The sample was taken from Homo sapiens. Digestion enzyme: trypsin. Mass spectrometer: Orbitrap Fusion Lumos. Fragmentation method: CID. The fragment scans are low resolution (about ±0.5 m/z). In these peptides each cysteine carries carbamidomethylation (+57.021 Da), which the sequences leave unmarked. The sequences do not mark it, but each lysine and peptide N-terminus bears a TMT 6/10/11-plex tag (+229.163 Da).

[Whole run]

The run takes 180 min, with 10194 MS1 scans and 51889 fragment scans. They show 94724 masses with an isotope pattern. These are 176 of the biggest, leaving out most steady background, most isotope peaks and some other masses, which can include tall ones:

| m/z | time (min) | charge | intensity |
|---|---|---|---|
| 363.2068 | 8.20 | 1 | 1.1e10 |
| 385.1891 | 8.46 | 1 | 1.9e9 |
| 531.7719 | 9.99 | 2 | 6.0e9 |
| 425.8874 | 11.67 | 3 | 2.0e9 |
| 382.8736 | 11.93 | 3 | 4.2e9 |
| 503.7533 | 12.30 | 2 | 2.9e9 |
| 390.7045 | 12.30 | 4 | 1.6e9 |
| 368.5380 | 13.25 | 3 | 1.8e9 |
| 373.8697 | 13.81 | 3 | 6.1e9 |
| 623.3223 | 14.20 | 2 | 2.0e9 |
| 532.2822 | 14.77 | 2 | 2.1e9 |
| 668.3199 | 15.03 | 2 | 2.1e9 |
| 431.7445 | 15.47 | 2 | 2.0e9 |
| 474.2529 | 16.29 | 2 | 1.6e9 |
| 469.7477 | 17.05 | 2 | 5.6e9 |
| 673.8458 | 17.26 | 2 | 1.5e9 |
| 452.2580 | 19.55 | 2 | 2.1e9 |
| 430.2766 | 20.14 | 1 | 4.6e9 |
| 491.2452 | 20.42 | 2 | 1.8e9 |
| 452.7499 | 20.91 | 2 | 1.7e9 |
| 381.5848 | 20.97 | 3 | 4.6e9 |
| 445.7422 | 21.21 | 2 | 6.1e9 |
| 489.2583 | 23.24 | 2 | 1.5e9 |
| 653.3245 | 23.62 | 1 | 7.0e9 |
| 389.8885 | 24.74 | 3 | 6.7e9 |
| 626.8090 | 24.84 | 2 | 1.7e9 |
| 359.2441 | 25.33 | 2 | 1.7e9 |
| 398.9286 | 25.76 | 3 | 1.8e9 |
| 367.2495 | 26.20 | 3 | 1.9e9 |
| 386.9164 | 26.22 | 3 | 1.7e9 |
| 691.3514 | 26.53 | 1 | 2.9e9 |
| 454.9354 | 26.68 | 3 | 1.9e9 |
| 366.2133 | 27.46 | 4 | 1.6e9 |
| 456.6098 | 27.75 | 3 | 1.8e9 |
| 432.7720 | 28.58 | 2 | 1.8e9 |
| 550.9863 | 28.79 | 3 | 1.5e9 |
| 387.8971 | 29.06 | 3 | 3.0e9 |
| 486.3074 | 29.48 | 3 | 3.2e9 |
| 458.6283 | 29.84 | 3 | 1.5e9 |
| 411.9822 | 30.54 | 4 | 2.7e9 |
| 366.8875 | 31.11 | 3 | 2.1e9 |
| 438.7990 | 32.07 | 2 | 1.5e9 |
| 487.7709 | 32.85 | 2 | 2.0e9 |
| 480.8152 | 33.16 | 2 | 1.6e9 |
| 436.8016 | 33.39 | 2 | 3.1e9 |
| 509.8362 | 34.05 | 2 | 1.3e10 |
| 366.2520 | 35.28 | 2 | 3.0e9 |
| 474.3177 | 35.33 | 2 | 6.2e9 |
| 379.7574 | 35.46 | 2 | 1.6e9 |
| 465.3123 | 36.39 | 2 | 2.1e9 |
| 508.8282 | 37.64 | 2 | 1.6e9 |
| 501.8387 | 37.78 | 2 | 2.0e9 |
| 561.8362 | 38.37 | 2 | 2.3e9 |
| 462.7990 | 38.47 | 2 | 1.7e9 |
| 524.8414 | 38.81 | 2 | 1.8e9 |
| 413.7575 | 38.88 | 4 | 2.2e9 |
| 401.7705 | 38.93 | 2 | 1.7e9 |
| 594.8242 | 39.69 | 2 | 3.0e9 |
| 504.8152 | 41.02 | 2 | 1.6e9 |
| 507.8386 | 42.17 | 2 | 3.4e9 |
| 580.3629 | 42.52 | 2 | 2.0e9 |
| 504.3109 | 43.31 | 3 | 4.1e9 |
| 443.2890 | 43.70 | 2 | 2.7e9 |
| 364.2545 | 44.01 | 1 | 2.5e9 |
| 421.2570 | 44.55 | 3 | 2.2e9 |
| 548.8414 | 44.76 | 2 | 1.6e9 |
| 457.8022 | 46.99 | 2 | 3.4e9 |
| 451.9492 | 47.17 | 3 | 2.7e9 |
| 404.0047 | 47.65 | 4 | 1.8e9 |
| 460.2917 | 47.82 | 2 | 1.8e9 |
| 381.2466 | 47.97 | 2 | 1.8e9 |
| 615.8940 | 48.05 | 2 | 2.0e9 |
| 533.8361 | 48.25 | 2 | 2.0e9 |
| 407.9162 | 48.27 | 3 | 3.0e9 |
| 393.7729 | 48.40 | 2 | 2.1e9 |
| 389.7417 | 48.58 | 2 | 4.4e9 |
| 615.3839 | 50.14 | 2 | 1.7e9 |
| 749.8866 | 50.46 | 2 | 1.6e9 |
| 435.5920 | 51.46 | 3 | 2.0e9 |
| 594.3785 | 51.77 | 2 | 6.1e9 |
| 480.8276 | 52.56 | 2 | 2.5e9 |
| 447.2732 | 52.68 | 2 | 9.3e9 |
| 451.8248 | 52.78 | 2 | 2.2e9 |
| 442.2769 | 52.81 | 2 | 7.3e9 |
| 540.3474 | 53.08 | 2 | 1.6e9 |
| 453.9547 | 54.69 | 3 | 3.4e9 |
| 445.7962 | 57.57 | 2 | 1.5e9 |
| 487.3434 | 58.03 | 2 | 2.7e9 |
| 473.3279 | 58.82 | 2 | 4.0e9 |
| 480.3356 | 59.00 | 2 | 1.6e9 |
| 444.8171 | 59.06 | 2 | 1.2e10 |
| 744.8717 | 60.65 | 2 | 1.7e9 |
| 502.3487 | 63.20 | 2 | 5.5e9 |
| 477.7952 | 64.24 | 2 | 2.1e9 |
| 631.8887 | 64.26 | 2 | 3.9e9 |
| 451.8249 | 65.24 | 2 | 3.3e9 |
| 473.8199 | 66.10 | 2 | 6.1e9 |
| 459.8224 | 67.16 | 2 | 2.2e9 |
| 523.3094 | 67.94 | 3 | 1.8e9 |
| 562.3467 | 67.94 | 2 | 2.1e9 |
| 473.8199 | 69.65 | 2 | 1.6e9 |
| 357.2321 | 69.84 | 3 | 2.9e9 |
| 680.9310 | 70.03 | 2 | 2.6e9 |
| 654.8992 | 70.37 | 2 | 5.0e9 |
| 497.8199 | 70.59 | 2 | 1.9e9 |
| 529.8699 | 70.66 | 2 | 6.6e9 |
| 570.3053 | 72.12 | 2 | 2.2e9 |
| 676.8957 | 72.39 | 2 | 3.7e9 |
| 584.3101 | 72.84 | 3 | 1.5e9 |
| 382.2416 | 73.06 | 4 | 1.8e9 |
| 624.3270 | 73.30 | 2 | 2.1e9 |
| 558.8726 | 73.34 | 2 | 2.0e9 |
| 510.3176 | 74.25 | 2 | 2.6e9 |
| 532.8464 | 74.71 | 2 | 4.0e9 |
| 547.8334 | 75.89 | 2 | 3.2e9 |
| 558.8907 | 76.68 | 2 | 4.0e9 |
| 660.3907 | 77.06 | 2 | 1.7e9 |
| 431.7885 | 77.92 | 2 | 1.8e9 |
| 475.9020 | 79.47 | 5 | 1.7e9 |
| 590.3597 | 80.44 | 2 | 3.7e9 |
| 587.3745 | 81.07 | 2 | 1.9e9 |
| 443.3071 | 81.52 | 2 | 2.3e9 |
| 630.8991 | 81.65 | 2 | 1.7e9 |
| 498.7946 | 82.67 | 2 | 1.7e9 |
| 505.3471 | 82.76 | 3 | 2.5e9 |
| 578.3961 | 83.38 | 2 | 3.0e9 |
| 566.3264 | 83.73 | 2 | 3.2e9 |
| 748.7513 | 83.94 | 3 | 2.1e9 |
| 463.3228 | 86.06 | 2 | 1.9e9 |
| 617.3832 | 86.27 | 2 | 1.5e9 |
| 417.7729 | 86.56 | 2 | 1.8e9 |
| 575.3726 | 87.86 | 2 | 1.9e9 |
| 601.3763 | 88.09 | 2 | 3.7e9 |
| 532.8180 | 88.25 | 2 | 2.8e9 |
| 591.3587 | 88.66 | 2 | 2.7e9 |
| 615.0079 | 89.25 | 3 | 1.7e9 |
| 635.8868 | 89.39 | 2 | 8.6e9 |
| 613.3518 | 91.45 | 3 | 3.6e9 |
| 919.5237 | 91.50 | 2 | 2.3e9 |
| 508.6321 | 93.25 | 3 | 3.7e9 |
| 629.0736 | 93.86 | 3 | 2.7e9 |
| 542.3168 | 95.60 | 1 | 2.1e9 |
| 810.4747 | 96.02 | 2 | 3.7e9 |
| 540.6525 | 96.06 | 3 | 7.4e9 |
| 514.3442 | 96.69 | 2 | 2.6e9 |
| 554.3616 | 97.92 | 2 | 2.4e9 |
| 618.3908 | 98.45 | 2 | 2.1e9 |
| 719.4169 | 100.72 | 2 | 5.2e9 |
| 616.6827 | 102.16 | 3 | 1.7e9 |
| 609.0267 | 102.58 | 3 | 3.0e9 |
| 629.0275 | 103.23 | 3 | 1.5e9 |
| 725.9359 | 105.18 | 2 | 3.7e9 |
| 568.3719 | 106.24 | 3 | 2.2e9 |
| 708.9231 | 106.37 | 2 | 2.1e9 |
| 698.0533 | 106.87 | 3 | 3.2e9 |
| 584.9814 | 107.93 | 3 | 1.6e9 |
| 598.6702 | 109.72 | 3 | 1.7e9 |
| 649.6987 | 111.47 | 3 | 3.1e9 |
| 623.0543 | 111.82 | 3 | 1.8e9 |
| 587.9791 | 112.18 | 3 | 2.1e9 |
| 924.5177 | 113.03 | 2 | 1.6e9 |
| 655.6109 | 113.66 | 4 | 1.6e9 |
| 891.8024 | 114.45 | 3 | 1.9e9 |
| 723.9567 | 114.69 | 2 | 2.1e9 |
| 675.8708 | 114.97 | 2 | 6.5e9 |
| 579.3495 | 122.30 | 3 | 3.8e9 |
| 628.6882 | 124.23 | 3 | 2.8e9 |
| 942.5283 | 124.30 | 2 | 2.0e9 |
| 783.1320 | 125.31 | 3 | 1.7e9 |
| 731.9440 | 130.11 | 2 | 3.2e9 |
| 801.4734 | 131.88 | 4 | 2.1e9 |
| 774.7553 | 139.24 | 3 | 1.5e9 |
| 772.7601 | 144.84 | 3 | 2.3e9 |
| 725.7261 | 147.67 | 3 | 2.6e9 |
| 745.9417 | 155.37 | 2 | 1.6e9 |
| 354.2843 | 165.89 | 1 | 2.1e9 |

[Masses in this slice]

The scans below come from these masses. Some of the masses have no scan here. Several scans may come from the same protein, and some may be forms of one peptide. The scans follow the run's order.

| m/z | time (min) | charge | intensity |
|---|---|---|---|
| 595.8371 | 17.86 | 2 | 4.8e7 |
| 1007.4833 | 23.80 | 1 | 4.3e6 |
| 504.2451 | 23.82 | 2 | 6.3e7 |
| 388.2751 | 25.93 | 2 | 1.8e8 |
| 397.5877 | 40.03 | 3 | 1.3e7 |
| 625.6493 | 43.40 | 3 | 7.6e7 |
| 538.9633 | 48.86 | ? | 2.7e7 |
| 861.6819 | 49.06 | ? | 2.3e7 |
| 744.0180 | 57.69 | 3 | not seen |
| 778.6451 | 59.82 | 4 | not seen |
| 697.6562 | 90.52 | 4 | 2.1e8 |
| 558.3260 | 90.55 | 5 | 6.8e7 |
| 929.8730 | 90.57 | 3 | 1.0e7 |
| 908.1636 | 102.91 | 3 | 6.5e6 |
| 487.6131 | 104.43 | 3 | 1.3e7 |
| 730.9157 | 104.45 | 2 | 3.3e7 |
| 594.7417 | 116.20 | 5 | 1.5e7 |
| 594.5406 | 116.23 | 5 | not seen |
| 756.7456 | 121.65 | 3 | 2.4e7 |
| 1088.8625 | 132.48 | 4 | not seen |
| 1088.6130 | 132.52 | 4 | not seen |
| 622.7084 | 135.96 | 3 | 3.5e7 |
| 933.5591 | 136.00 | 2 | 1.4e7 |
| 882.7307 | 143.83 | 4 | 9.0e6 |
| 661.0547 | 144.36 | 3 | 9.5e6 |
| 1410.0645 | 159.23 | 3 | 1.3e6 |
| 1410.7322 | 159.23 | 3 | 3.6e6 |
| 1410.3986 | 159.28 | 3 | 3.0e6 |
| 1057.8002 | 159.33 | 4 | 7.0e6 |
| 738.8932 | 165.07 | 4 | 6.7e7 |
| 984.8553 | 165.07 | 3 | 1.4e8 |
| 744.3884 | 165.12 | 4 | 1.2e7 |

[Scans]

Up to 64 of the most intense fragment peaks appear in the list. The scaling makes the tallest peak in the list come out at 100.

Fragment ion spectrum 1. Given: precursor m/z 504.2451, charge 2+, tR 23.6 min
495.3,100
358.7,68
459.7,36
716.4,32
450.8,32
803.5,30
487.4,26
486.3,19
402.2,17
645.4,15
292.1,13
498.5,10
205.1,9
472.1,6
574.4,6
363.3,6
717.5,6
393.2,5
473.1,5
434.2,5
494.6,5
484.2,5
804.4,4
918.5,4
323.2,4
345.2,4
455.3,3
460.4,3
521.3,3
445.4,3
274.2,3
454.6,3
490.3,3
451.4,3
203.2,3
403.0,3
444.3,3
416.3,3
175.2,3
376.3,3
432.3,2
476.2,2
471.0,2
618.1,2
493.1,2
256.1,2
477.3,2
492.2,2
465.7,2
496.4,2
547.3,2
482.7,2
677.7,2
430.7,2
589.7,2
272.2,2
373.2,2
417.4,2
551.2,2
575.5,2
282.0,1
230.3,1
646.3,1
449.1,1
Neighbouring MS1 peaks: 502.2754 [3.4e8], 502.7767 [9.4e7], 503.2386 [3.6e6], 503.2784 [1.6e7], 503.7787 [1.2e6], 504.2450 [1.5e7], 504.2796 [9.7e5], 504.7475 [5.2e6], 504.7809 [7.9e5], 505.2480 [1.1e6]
Best candidate: DAASAASDA
Certainty: 0.99
Protein: Nucleolar pre-ribosomal-associated protein 1 (URB1, O60287)
Peak assignments: 205.1 y2 | 274.2 y3-H2O | 292.1 y3 | 363.3 y4 | 434.2 y5 | 487.4 b3 | 495.3 precursor-H2O^2 | 521.3 y6 | 574.4 b4 | 575.5 b4 isotope | 645.4 b5 | 646.3 b5 isotope | 716.4 b6 | 717.5 b6 isotope | 803.5 b7 | 804.4 b7 isotope | 918.5 b8

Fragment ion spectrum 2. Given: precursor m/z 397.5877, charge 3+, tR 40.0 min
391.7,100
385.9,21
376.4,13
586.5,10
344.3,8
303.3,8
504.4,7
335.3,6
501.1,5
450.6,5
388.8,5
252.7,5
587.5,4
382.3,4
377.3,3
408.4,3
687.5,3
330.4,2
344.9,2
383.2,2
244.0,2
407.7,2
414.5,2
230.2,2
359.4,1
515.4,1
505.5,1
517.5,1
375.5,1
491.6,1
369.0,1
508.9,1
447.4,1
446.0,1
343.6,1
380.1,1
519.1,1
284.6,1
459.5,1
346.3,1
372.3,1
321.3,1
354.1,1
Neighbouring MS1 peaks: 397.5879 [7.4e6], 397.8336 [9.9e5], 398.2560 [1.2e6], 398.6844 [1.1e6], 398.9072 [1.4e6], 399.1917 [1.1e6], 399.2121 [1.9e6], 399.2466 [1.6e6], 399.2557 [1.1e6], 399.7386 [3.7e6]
Best candidate: LATATGAK
Certainty: 0.99
Protein: WD repeat-containing protein 11 (WDR11, Q9BZH6)
Peak assignments: 252.7 y3^2 | 303.3 y4^2 | 335.3 b5-H2O^2 | 344.3 b5^2 | 376.4 y1 | 377.3 y1 isotope | 391.7 precursor-H2O^3 | 408.4 b7^2 | 504.4 y3 | 505.5 y3 isotope | 586.5 b4 | 587.5 b4 isotope | 687.5 b5

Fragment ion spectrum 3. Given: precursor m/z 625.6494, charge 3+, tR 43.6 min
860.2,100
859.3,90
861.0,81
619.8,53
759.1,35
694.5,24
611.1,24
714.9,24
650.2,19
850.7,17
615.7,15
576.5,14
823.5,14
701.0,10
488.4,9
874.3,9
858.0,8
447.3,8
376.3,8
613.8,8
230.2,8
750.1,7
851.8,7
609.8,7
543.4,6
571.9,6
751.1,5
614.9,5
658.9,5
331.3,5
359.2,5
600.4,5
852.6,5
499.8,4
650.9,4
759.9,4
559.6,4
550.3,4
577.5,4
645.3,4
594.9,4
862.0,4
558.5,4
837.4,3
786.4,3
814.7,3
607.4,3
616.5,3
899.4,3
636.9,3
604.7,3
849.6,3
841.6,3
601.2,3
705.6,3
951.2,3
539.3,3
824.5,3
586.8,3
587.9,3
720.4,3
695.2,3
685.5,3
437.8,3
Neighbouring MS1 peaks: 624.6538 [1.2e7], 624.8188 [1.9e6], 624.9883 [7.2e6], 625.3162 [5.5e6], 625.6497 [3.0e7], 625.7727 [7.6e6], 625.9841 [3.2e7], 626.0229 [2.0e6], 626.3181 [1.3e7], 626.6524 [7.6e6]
Best candidate: EEASGSSVTAEEAK plus a sodium ion in place of a proton (+21.982 Da), site not determined
Certainty: 0.90
Protein: X-ray repair cross-complementing protein 5 (XRCC5, P13010)
Peak assignments: 331.3 a1 | 359.2 b1 | 376.3 y1 | 447.3 y2 | 488.4 b2 | 499.8 y7^2 | 543.4 y8^2 | 576.5 y3 | 577.5 y3 isotope | 615.7 y10^2 | 619.8 precursor-H2O^3 | 658.9 y11^2 | 694.5 y12^2 | 714.9 b12^2 | 759.1 y13^2 | 899.4 y6

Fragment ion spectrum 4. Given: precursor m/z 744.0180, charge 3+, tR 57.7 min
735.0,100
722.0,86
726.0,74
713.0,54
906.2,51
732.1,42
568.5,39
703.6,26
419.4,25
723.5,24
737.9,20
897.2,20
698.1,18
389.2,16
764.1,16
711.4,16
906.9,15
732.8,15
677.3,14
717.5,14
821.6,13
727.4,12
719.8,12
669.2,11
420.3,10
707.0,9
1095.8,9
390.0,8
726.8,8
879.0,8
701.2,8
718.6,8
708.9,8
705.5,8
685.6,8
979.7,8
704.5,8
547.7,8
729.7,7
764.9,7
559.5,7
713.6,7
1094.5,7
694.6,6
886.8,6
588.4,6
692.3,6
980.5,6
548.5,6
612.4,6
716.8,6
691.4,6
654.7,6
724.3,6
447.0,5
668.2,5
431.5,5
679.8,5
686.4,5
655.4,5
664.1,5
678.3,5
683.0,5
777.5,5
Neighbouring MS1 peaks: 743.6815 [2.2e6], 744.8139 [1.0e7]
Best candidate: SRDDLYDQDDSRDFPR as its M+1 isotope
Certainty: 0.99
Protein: Lipolysis-stimulated lipoprotein receptor (LSR, Q86X29)
Peak assignments: 389.2 y6^2 | 419.4 y3 | 420.3 y3 isotope | 568.5 y9^2 | 588.4 b3 | 669.2 b9^2 | 737.9 precursor-H2O^3 | 764.1 y12^2 | 777.5 y6 | 821.6 y13^2 | 879.0 y14^2 | 906.2 b13^2 | 1094.5 b7

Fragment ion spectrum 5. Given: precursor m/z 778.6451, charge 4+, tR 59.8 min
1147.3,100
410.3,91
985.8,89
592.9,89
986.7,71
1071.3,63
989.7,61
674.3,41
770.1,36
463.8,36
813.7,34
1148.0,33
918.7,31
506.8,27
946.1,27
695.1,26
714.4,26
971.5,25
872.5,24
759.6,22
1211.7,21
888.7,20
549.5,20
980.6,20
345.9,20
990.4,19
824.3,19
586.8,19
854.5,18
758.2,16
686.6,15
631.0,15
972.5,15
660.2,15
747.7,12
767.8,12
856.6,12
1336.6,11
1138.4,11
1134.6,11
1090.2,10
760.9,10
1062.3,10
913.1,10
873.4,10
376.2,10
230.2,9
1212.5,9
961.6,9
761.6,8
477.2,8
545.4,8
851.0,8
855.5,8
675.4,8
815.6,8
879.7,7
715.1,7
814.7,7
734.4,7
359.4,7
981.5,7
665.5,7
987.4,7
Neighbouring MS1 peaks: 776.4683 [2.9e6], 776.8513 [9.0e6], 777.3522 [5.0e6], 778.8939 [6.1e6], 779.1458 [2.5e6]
Best candidate: EGEEPTVYSDEEEPKDESARK
Certainty: 0.99
Protein: Membrane-associated progesterone receptor component 1 (PGRMC1, O00264)
Peak assignments: 345.9 y4^2 | 376.2 y1 | 410.3 y5^2 | 545.4 b3 | 592.9 y11^3 | 660.2 y13^3 or b10-H2O^2 | 674.3 b4 | 675.4 b4 isotope | 695.1 y8^2 | 714.4 y14^3 | 747.7 y15^3 | 759.6 y9^2 | 813.7 y17^3 | 824.3 y10^2 | 854.5 b6-H2O | 855.5 b6-H2O isotope | 856.6 y18^3 | 872.5 b6 | 873.4 b6 isotope | 879.7 y11-H2O^2 | 888.7 y11^2 | 918.7 y20^3 | 946.1 y12^2 | 971.5 b7 | 972.5 b7 isotope | 980.6 y13-H2O^2 | 989.7 y13^2 | 1071.3 y14^2 | 1134.6 b8 | 1147.3 b16^2 | 1211.7 b17^2 | 1336.6 b10

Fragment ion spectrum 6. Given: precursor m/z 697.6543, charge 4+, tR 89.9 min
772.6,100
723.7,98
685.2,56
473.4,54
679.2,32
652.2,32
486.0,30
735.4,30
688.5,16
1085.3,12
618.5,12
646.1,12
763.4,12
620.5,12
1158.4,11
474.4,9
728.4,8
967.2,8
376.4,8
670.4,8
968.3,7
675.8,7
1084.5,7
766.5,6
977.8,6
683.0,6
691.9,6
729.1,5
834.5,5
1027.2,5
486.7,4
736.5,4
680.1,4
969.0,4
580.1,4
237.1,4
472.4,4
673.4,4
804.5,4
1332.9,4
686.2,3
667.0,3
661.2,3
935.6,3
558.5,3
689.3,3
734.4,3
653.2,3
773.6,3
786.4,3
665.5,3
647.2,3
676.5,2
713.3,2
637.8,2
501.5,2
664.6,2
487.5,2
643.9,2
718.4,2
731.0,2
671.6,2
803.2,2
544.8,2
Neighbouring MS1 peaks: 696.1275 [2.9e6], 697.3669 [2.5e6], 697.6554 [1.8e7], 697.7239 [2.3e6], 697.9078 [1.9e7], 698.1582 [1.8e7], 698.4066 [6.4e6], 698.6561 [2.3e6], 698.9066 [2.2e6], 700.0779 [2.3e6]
Best candidate: GKKPIEDPANDTVDFPK
Certainty: 0.99
Protein: Catenin delta-1 (CTNND1, O60716)
Peak assignments: 376.4 y1 | 473.4 y2 | 474.4 y2 isotope | 501.5 b3^2 | 618.5 y9^2 | 620.5 y3 | 652.2 b12^3 | 667.0 y10^2 | 685.2 b13^3 | 718.4 y4-NH3 | 723.7 b14^3 | 728.4 b7^2 | 735.4 y4 | 736.5 y4 isotope | 772.6 b15^3 | 834.5 y5 | 935.6 y6 | 977.8 b12^2 | 1027.2 b13^2 | 1158.4 b15^2 | 1332.9 y10

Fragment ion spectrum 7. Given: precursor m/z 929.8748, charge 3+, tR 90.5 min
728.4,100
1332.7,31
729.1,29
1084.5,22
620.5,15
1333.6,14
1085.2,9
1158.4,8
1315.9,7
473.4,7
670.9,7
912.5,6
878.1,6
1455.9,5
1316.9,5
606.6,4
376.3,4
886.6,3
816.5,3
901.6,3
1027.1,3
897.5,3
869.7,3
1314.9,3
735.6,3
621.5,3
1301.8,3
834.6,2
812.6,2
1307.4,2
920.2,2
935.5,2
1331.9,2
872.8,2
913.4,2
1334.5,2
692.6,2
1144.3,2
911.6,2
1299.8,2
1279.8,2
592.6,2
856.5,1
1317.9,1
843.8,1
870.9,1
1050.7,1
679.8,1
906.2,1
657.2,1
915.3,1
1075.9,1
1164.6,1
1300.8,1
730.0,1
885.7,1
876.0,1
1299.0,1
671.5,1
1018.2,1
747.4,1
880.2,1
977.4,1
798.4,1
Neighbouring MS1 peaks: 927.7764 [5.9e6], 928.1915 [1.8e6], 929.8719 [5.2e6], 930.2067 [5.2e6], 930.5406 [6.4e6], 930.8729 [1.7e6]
The same neutral mass as scan 6, at another charge. Shared peaks include scan 6's b15^2, y1, y2, y3, y4, y5, y6 and y10.
Best candidate: GKKPIEDPANDTVDFPK
Certainty: 0.99
Protein: Catenin delta-1 (CTNND1, O60716)
Peak assignments: 376.3 y1 | 473.4 y2 | 606.6 b5^2 | 620.5 y3 | 621.5 y3 isotope | 670.9 b6^2 | 728.4 b7^2 | 735.6 y4 | 812.6 b9^2 | 816.5 y5-H2O | 834.6 y5 | 869.7 b10^2 | 935.5 y6 | 1027.1 b13^2 | 1084.5 b14^2 | 1158.4 b15^2 | 1164.6 y8 | 1332.7 y10 | 1333.6 y10 isotope | 1455.9 b7

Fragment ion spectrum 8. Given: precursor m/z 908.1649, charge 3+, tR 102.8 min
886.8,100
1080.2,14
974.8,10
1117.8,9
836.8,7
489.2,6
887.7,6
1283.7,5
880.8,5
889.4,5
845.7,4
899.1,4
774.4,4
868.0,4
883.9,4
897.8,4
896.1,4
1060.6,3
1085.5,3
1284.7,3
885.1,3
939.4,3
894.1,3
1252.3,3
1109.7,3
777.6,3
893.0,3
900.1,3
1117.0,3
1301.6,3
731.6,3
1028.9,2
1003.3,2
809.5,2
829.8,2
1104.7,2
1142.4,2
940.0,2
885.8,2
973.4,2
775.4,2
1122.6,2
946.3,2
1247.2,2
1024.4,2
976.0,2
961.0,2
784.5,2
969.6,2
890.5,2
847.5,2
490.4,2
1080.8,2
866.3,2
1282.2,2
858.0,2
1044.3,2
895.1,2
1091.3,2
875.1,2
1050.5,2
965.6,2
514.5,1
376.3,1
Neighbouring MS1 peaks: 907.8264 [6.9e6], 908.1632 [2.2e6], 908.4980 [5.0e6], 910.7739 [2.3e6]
Best candidate: SGDLGDM[+15.9949]EPLKGTTPLMQK as its M+1 isotope
Certainty: 0.99
Protein: a variant or close relative of Catenin delta-1 (CTNND1, O60716)
Peak assignments: 489.2 b3 | 490.4 b3 isotope | 774.4 b6 | 775.4 b6 isotope | 809.5 b11^2 | 836.8 y11^2 | 845.7 y5 | 974.8 y13^2 | 1060.6 y15^2 | 1104.7 y8 | 1109.7 b17^2

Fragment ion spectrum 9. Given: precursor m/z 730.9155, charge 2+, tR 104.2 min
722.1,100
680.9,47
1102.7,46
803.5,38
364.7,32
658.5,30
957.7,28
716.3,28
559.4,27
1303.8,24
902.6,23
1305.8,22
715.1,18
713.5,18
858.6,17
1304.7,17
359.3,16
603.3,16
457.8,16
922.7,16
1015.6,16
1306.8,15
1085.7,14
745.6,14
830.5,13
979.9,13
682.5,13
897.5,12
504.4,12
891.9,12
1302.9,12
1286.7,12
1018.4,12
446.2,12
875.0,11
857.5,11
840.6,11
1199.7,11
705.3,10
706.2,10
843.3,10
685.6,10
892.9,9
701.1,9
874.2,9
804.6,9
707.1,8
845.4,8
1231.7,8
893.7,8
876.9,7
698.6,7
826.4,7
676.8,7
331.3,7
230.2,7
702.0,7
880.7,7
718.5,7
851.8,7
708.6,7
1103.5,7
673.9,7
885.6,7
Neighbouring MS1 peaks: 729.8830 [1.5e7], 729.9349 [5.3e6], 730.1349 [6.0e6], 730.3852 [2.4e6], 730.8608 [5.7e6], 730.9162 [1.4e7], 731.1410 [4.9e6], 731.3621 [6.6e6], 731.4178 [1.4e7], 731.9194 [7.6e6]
Best candidate: ESLVSLVQNSR
Certainty: 0.99
Protein: Protein MIS12 homolog (MIS12, Q9H081)
Peak assignments: 331.3 a1 | 359.3 b1 | 446.2 b2 | 504.4 y4 | 559.4 b3 | 603.3 y5 | 658.5 b4 | 698.6 y6-H2O | 716.3 y6 | 722.1 precursor-H2O^2 | 745.6 b5 | 803.5 y7 | 804.6 y7 isotope | 830.5 a6 | 840.6 b6-H2O | 858.6 b6 | 885.6 y8-NH3 | 902.6 y8 | 957.7 b7 | 1015.6 y9 | 1085.7 b8 | 1102.7 y10 | 1103.5 y10 isotope | 1199.7 b9 | 1286.7 b10

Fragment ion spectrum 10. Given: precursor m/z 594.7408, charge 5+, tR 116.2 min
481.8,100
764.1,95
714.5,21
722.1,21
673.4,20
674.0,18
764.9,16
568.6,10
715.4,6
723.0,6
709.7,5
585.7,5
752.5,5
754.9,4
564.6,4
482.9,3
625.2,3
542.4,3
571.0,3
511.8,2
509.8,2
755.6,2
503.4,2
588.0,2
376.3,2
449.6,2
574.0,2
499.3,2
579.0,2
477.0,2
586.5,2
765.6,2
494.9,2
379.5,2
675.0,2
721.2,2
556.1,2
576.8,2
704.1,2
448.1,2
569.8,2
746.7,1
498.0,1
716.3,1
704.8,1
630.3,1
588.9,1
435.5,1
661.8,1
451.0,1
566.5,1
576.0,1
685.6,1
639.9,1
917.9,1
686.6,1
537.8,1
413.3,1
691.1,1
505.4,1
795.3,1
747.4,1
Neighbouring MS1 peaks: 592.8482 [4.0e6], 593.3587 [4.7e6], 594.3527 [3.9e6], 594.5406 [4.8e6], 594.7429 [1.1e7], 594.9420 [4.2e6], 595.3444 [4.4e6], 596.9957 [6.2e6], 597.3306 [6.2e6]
Best candidate: GVISEQGLREEVPPILQHHMLK as its M+1 isotope
Certainty: 0.98
Protein: Nucleolar pre-ribosomal-associated protein 1 (URB1, O60287)
Peak assignments: 511.8 y6^2 | 568.6 y7^2 or b4-H2O | 673.4 y9^2 | 714.5 b11^2 | 722.1 y10^2 | 764.1 b12^2

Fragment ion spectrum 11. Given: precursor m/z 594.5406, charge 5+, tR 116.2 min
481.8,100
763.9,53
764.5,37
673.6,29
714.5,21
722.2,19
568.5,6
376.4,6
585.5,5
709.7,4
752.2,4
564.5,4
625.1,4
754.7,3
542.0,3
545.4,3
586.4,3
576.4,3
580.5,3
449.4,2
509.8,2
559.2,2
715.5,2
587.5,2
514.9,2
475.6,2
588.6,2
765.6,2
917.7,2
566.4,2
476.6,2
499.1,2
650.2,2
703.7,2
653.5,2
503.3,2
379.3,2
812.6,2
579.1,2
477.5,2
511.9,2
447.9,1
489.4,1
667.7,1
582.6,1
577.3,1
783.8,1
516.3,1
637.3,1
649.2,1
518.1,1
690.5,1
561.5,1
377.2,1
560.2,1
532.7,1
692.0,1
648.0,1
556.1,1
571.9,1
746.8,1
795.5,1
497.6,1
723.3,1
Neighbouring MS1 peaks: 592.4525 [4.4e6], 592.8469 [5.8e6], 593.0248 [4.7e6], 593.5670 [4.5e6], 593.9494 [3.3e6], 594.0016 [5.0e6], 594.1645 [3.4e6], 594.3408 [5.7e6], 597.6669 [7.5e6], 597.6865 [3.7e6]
Best candidate: GVISEQGLREEVPPILQHHMLK
Certainty: 0.99
Protein: Nucleolar pre-ribosomal-associated protein 1 (URB1, O60287)
Peak assignments: 376.4 y1 | 377.2 y1 isotope | 585.5 b9^2 | 625.1 y8^2 | 673.6 y9^2 | 714.5 b11^2 | 722.2 y10^2 | 763.9 b12^2

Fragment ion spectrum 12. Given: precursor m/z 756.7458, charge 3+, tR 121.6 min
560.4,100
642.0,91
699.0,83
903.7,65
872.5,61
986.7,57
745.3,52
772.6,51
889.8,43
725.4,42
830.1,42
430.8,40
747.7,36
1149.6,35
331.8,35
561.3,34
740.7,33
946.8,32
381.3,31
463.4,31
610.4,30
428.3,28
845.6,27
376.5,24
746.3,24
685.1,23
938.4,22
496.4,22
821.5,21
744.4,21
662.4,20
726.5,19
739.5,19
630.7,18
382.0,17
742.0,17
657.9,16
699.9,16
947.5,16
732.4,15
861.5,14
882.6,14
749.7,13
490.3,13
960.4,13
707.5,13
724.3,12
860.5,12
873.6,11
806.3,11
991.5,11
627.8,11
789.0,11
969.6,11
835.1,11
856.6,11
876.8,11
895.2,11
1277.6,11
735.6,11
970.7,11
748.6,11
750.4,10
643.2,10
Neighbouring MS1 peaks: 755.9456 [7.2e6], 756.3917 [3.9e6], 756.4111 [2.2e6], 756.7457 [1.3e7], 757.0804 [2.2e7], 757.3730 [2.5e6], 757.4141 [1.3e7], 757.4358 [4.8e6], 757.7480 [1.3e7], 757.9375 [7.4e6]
Best candidate: VVPHVVMQYNFDFSK
Certainty: 0.99
Protein: Nucleolar pre-ribosomal-associated protein 1 (URB1, O60287)
Peak assignments: 331.8 b4^2 | 381.3 b5^2 | 428.3 b2 | 430.8 b6^2 | 463.4 y2 | 496.4 b7^2 | 560.4 b8^2 | 610.4 y3 | 642.0 b9^2 | 662.4 b4 | 699.0 b10^2 | 725.4 y4 | 726.5 y4 isotope | 772.6 b11^2 | 830.1 b12^2 | 860.5 b6 | 872.5 y5 | 873.6 y5 isotope | 903.7 b13^2 | 946.8 b14^2 | 986.7 y6 | 991.5 b7 | 1149.6 y7 | 1277.6 y8

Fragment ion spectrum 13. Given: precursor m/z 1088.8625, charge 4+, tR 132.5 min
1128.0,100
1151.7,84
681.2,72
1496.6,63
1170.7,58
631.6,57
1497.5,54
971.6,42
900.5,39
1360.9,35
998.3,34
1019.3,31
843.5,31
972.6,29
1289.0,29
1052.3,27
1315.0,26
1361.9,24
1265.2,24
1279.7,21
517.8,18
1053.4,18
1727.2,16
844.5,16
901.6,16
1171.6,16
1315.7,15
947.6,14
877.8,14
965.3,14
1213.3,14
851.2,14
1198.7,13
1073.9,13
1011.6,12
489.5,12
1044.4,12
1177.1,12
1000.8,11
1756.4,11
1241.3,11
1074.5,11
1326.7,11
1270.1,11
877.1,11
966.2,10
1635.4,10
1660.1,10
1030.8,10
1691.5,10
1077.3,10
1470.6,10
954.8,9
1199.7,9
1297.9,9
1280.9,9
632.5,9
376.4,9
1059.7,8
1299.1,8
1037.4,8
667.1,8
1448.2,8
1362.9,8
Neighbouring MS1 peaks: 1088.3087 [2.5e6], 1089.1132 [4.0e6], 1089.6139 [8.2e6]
Best candidate: KQGFDLNVPGGEIDASLKAPDVDVN[+0.9840]IAGPDAALK
Certainty: 0.40
Other possibilities: KQGFDLNVPGGEIDASLKAPDVDVNIAGPDAALK as its M+1 isotope, 0.15; KQGFDLN[+0.9840]VPGGEIDASLKAPDVDVNIAGPDAALK, 0.10
Protein: Neuroblast differentiation-associated protein AHNAK (AHNAK, Q09666), if the peptide is right
Peak assignments for the first candidate: 376.4 y1 | 489.5 y2 | 517.8 b5^2 | 631.6 y4 | 632.5 y4 isotope | 681.2 b8^2 | 843.5 y6 | 844.5 y6 isotope | 851.2 b12^2 | 877.1 b19^3 | 900.5 y7 | 965.3 b14^2 | 971.6 y8 | 972.6 y8 isotope | 998.3 y26^3 | 1000.8 b15^2 | 1019.3 b23^3 | 1044.4 b16^2 | 1052.3 b24^3 | 1077.3 y17^2 | 1128.0 b26^3 | 1151.7 b27^3 | 1170.7 b28^3 | 1177.1 y19^2 | 1199.7 y10 | 1265.2 b31^3 | 1279.7 b18^2 | 1289.0 b32^3 | 1315.0 b19^2 | 1326.7 y22^2 or b33^3 | 1360.9 b8 | 1361.9 b8 isotope | 1470.6 b22^2 | 1496.6 y26^2 | 1635.4 b25^2 | 1660.1 y29^2 | 1691.5 b26^2 | 1727.2 b27^2

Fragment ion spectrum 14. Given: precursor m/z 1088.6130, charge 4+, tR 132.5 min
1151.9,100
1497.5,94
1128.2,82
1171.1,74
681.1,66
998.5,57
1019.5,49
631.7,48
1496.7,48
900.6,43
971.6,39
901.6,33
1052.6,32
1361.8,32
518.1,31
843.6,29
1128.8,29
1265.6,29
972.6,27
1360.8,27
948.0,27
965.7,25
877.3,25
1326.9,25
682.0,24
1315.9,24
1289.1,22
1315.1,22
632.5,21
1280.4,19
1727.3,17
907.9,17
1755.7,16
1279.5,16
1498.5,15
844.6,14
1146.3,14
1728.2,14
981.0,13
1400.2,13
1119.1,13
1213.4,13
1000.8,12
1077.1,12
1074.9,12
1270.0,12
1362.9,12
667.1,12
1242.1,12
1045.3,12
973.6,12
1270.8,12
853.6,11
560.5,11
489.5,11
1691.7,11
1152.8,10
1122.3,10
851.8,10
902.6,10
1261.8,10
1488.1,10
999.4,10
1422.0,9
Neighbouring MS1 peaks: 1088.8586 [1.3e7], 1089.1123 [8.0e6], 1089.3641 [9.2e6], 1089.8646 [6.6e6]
Best candidate: KQGFDLNVPGGEIDASLKAPDVDVNIAGPDAALK
Certainty: 0.99
Protein: Neuroblast differentiation-associated protein AHNAK (AHNAK, Q09666)
Peak assignments: 489.5 y2 | 518.1 b5^2 | 560.5 y3 | 631.7 b7^2 or y4 | 681.1 b8^2 | 843.6 y6 | 844.6 y6 isotope | 900.6 y7 | 971.6 y8 | 972.6 y8 isotope | 1000.8 b15^2 | 1261.8 b7 | 1270.0 y21^2 | 1279.5 b18^2 | 1315.1 b19^2 | 1360.8 b8 | 1496.7 y26^2

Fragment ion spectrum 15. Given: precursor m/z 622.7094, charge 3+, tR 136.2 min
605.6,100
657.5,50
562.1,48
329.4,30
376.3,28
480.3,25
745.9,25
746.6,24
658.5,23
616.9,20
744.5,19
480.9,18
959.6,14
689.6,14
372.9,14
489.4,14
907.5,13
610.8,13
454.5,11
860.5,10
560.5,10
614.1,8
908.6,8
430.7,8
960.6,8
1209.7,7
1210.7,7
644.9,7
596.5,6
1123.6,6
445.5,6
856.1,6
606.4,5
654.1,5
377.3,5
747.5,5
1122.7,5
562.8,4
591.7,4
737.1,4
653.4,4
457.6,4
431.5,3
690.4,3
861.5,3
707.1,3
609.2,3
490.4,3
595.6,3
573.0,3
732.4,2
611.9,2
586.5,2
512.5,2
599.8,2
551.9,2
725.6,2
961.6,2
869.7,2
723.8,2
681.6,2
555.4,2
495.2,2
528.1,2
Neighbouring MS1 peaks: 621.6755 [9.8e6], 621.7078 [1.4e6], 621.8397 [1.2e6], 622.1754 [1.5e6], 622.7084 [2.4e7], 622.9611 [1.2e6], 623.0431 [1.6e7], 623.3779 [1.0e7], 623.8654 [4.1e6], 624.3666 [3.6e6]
Best candidate: GLAFELVYSPAIK
Certainty: 0.99
Protein: Ribonuclease P protein subunit p30 (RPP30, P78346)
Peak assignments: 329.4 y4^2 | 372.9 y5^2 | 376.3 y1 | 377.3 y1 isotope | 430.7 b6^2 | 454.5 y6^2 | 480.3 b7^2 | 489.4 y2 | 490.4 y2 isotope | 560.5 y3 or y8^2 | 562.1 b8^2 | 605.6 b9^2 | 616.9 precursor-H2O^3 | 657.5 y4 | 658.5 y4 isotope | 689.6 b11^2 or y10-H2O^2 | 744.5 y5 | 745.9 b12^2 | 860.5 b6 | 861.5 b6 isotope | 907.5 y6 | 908.6 y6 isotope | 959.6 b7 | 960.6 b7 isotope | 1122.7 b8 | 1209.7 b9 | 1210.7 b9 isotope

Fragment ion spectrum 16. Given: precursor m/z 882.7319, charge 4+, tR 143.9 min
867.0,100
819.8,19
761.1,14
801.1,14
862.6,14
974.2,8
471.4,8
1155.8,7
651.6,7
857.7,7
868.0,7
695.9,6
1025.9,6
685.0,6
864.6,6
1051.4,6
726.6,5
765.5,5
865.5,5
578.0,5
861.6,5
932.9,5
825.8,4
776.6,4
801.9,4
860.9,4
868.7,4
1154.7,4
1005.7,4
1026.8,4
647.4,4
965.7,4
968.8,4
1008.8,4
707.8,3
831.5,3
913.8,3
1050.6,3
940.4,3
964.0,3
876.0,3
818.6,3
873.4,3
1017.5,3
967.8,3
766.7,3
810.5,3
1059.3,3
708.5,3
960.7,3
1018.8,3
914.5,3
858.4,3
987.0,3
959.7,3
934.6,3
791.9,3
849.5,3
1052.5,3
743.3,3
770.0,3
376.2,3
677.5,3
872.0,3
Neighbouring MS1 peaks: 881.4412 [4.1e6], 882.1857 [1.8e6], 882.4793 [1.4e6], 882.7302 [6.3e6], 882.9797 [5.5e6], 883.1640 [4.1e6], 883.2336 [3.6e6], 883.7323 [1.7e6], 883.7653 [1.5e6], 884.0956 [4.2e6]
Best candidate: IQPGSQQADFLDALIVSM[+15.9949]DVIQHETIGK
Certainty: 0.70
Protein: X-ray repair cross-complementing protein 5 (XRCC5, P13010), if the peptide is right
Peak assignments: 376.2 y1 | 471.4 b2 | 647.4 y4 | 801.1 b13^2

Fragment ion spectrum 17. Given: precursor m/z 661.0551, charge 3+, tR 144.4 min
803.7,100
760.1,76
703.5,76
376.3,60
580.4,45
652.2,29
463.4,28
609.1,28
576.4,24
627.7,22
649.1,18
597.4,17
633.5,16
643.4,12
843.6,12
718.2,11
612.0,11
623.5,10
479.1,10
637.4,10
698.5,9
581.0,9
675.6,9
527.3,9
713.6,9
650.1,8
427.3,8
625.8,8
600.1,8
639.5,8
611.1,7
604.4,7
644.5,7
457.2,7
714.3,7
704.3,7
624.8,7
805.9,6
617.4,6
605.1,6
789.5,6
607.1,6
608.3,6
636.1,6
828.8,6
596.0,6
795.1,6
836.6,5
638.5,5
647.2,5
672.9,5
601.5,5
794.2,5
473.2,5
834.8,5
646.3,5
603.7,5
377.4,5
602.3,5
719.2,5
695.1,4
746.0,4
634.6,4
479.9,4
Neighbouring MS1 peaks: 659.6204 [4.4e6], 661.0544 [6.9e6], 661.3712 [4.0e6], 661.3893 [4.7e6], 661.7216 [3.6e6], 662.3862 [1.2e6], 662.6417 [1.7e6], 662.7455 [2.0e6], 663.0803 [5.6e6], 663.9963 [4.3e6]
Best candidate: NVFQLEQAFVLSK
Certainty: 0.90
Protein: Alpha-N-acetylglucosaminidase (NAGLU, P54802)
Peak assignments: 376.3 y1 | 377.4 y1 isotope | 463.4 y2 | 576.4 y3 | 580.4 b8^2 | 675.6 y4 | 703.5 b10^2 | 760.1 b11^2 | 803.7 b12^2

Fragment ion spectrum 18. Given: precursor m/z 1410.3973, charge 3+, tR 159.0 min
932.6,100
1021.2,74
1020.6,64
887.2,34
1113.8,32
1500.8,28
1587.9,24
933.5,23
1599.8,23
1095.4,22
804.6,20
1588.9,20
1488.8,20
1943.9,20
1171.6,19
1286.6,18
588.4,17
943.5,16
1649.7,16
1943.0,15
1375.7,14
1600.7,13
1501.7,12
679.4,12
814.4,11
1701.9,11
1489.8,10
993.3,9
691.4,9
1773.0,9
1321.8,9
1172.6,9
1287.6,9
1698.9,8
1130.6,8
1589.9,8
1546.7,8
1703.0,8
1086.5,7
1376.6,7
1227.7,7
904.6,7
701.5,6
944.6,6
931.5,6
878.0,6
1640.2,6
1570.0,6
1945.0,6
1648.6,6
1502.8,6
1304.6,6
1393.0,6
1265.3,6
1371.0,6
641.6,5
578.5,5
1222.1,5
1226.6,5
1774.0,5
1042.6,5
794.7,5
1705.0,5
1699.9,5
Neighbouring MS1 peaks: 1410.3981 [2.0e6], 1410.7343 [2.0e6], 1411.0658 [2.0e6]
Best candidate: STCLLQPTSSALVNATEWPPFVVTLDEVELIHFER as its M+1 isotope
Certainty: 0.85
Other possibilities: STCLLQPTSSALVN[+0.9840]ATEWPPFVVTLDEVELIHFER, 0.15
Protein: FACT complex subunit SPT16 (SUPT16H, Q9Y5B9)
Peak assignments for the first candidate: 578.5 b3 | 588.4 y4 | 691.4 b4 | 701.5 y5 | 804.6 b5 | 814.4 y6 | 887.2 b15^2 | 932.6 b6 | 933.5 b6 isotope | 943.5 y7 | 944.6 y7 isotope | 993.3 b17-H2O^2 | 1020.6 y17^2 | 1042.6 y8 | 1095.4 b18^2 | 1113.8 y18^2 | 1130.6 b8 | 1171.6 y9 | 1172.6 y9 isotope | 1286.6 y10 | 1287.6 y10 isotope | 1304.6 b10 | 1371.0 y23^2 | 1375.7 b11 | 1376.6 b11 isotope | 1488.8 b12 | 1489.8 b12 isotope | 1500.8 y12 | 1501.7 y12 isotope | 1570.0 b13-H2O | 1587.9 b13 | 1588.9 b13 isotope | 1599.8 y13 | 1600.7 y13 isotope | 1698.9 y14 | 1699.9 y14 isotope | 1701.9 b14 | 1703.0 b14 isotope | 1773.0 b15 | 1774.0 b15 isotope | 1943.0 y16 | 1943.9 y16 isotope

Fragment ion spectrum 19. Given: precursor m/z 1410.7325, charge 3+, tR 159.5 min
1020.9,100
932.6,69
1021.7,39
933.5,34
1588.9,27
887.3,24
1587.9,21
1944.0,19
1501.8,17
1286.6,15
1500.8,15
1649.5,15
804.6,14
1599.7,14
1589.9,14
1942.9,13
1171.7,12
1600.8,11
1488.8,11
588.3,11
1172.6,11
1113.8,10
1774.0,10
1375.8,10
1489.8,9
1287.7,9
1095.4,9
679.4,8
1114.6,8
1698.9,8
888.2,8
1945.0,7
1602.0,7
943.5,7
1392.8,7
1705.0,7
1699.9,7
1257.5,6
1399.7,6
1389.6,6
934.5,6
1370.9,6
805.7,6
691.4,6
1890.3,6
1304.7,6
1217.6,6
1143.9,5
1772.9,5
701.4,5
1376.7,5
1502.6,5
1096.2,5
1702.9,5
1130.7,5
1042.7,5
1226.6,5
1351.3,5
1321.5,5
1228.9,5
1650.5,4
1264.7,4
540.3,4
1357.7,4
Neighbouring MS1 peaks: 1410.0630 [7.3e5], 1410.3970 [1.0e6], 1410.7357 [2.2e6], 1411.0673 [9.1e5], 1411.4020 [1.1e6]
Best candidate: STCLLQPTSSALVN[+0.9840]ATEWPPFVVTLDEVELIHFER as its M+1 isotope
Certainty: 0.65
Other possibilities: STCLLQPTSSALVNATEWPPFVVTLDEVELIHFER as its M+2 isotope, 0.25
Protein: FACT complex subunit SPT16 (SUPT16H, Q9Y5B9)
Peak assignments for the first candidate: 588.3 y4 | 691.4 b4 | 701.4 y5 | 804.6 b5 | 805.7 b5 isotope | 932.6 b6 | 933.5 b6 isotope | 943.5 y7 | 1020.9 y17^2 | 1042.7 y8 | 1095.4 b18^2 | 1113.8 y18^2 | 1130.7 b8 | 1171.7 y9 | 1172.6 y9 isotope | 1217.6 b9 | 1228.9 y20^2 | 1286.6 y10 | 1287.7 y10 isotope | 1304.7 b10 | 1357.7 b11-H2O | 1375.8 b11 | 1376.7 b11 isotope | 1399.7 y11 | 1488.8 b12 | 1489.8 b12 isotope | 1500.8 y12 | 1501.8 y12 isotope | 1587.9 b13 | 1599.7 y13 | 1649.5 y29^2 | 1698.9 y14 | 1699.9 y14 isotope | 1702.9 b14 | 1774.0 b15 | 1942.9 y16

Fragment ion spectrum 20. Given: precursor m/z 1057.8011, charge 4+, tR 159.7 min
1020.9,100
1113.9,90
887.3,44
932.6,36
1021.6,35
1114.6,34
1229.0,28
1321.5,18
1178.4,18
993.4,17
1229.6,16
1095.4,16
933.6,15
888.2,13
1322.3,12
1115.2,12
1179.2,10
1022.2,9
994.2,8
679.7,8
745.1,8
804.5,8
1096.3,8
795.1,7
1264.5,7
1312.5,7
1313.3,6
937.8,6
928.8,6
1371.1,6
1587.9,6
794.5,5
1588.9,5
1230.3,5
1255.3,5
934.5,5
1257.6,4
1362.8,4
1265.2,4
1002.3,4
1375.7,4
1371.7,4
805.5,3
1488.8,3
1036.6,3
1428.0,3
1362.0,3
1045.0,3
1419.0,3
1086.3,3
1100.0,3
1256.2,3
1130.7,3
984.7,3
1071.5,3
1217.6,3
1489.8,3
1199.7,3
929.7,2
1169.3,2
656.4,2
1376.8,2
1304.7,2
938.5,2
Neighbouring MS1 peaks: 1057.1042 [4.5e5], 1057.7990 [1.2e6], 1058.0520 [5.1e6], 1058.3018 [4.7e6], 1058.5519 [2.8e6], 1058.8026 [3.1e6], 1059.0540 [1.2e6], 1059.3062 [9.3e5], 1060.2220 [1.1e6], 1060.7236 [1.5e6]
Best candidate: STCLLQPTSSALVNATEWPPFVVTLDEVELIHFER
Certainty: 0.90
Protein: FACT complex subunit SPT16 (SUPT16H, Q9Y5B9)
Peak assignments: 745.1 b12^2 | 804.5 b5 | 805.5 b5 isotope | 887.3 b15^2 | 932.6 b6 | 933.6 b6 isotope | 993.4 b17-H2O^2 | 1020.9 y17^2 | 1095.4 b18^2 | 1113.9 y18^2 | 1130.7 b8 | 1178.4 y19^2 | 1199.7 b9-H2O | 1217.6 b9 | 1229.0 y20^2 | 1304.7 b10 | 1321.5 y22^2 | 1375.7 b11 | 1376.8 b11 isotope | 1488.8 b12 | 1489.8 b12 isotope | 1587.9 b13 | 1588.9 b13 isotope

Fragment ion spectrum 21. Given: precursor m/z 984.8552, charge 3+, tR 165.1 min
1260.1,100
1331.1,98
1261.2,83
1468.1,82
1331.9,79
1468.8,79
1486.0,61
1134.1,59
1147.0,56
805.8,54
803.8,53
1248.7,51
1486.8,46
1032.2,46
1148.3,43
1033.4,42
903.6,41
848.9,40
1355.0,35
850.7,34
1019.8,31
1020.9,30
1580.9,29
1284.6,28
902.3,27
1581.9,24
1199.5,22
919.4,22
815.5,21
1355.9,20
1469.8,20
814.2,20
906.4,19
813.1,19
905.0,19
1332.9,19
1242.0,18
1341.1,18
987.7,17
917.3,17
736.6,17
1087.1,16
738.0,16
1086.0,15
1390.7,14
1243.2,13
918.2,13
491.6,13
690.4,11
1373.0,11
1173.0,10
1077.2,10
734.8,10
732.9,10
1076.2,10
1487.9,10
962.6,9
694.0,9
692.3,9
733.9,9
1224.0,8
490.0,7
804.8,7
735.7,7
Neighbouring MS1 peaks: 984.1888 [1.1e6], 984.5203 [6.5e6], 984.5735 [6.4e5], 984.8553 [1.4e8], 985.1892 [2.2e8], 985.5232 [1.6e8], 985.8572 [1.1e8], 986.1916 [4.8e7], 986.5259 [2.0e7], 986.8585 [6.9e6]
Best candidate: DDEAAAVALSSLIHALDDLDMVAIVR
Certainty: 0.90
Protein: X-ray repair cross-complementing protein 5 (XRCC5, P13010)
Peak assignments: 734.8 y13^2 or b13-H2O^2 | 803.8 y7 | 804.8 y7 isotope | 1086.0 b9 | 1147.0 y10 | 1173.0 b10 | 1242.0 y11-H2O or b11-H2O | 1260.1 y11 or b11 | 1331.1 y12 | 1355.0 b12-H2O | 1355.9 b12-H2O isotope | 1373.0 b12 | 1468.1 y13 | 1486.0 b13 | 1486.8 b13 isotope

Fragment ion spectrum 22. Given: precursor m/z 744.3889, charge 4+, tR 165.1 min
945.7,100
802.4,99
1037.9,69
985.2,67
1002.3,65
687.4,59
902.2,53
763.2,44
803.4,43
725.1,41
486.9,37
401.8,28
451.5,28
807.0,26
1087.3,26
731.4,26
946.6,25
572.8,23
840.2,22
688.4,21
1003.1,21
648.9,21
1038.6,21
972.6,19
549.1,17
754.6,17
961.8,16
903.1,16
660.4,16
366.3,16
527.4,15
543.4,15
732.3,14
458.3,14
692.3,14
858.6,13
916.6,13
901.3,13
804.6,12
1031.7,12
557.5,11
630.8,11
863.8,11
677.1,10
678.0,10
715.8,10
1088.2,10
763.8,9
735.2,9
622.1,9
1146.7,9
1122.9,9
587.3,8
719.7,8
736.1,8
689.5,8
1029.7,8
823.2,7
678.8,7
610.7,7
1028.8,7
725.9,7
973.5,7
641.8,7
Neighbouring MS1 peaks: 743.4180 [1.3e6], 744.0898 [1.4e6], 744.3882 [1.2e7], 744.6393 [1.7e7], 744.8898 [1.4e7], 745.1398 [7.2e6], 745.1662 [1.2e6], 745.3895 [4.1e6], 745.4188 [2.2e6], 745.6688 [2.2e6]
Best candidate: unassigned

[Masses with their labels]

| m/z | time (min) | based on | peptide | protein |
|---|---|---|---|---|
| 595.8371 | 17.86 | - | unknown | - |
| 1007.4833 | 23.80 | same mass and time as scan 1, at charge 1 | DAASAASDA | URB1 |
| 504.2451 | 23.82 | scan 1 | DAASAASDA | URB1 |
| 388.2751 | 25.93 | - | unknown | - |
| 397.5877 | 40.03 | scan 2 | LATATGAK | WDR11 |
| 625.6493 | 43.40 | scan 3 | EEASGSSVTAEEAK with a sodium ion in place of a proton (+21.982 Da); the site is not settled | XRCC5 |
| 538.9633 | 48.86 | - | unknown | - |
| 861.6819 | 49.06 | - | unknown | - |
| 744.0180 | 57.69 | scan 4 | SRDDLYDQDDSRDFPR as its M+1 isotope | LSR |
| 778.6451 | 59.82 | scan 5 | EGEEPTVYSDEEEPKDESARK | PGRMC1 |
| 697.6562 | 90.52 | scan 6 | GKKPIEDPANDTVDFPK | CTNND1 |
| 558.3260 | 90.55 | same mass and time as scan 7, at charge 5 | GKKPIEDPANDTVDFPK | CTNND1 |
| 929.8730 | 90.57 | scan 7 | GKKPIEDPANDTVDFPK | CTNND1 |
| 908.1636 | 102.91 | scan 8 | SGDLGDM[+15.9949]EPLKGTTPLMQK as its M+1 isotope | a variant or close relative of CTNND1 |
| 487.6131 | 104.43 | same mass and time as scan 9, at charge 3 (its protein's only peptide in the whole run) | ESLVSLVQNSR | MIS12 (rests on one peptide) |
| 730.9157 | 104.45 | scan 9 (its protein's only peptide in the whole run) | ESLVSLVQNSR | MIS12 (rests on one peptide) |
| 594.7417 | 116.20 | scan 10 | GVISEQGLREEVPPILQHHMLK as its M+1 isotope | URB1 |
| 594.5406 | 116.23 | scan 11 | GVISEQGLREEVPPILQHHMLK | URB1 |
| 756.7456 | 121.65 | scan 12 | VVPHVVMQYNFDFSK | URB1 |
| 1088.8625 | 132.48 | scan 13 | KQGFDLNVPGGEIDASLKAPDVDVN[+0.9840]IAGPDAALK (only a guess) | AHNAK, if the peptide is right |
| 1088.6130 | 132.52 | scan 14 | KQGFDLNVPGGEIDASLKAPDVDVNIAGPDAALK | AHNAK |
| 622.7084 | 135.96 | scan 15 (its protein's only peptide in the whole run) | GLAFELVYSPAIK | RPP30 (rests on one peptide) |
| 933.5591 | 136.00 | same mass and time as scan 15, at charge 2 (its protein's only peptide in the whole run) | GLAFELVYSPAIK | RPP30 (rests on one peptide) |
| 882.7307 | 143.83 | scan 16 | IQPGSQQADFLDALIVSM[+15.9949]DVIQHETIGK (uncertain) | XRCC5, if the peptide is right |
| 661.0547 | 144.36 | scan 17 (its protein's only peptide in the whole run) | NVFQLEQAFVLSK | NAGLU (rests on one peptide) |
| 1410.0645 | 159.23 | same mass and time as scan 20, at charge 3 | STCLLQPTSSALVNATEWPPFVVTLDEVELIHFER | SUPT16H |
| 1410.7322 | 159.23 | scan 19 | STCLLQPTSSALVN[+0.9840]ATEWPPFVVTLDEVELIHFER as its M+1 isotope (uncertain) | SUPT16H |
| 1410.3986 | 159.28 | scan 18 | STCLLQPTSSALVNATEWPPFVVTLDEVELIHFER as its M+1 isotope | SUPT16H |
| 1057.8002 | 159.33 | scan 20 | STCLLQPTSSALVNATEWPPFVVTLDEVELIHFER | SUPT16H |
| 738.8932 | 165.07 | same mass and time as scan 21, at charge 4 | DDEAAAVALSSLIHALDDLDMVAIVR | XRCC5 |
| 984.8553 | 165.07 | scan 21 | DDEAAAVALSSLIHALDDLDMVAIVR | XRCC5 |
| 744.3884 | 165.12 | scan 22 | unknown | - |

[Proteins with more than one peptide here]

- Scans 1, 10, 11 and 12: 3 peptides of Nucleolar pre-ribosomal-associated protein 1 (URB1, O60287). These scans cover residues 568-582, 586-607 and 2263-2271 of its 2271 residues.
- Scans 3 and 21: 2 peptides of X-ray repair cross-complementing protein 5 (XRCC5, P13010). These scans cover residues 369-394 and 689-702 of its 732 residues. Scan 16 may belong here too.
- Scans 6, 7 and 8: 2 peptides of Catenin delta-1 (CTNND1, O60716) or of its close relatives.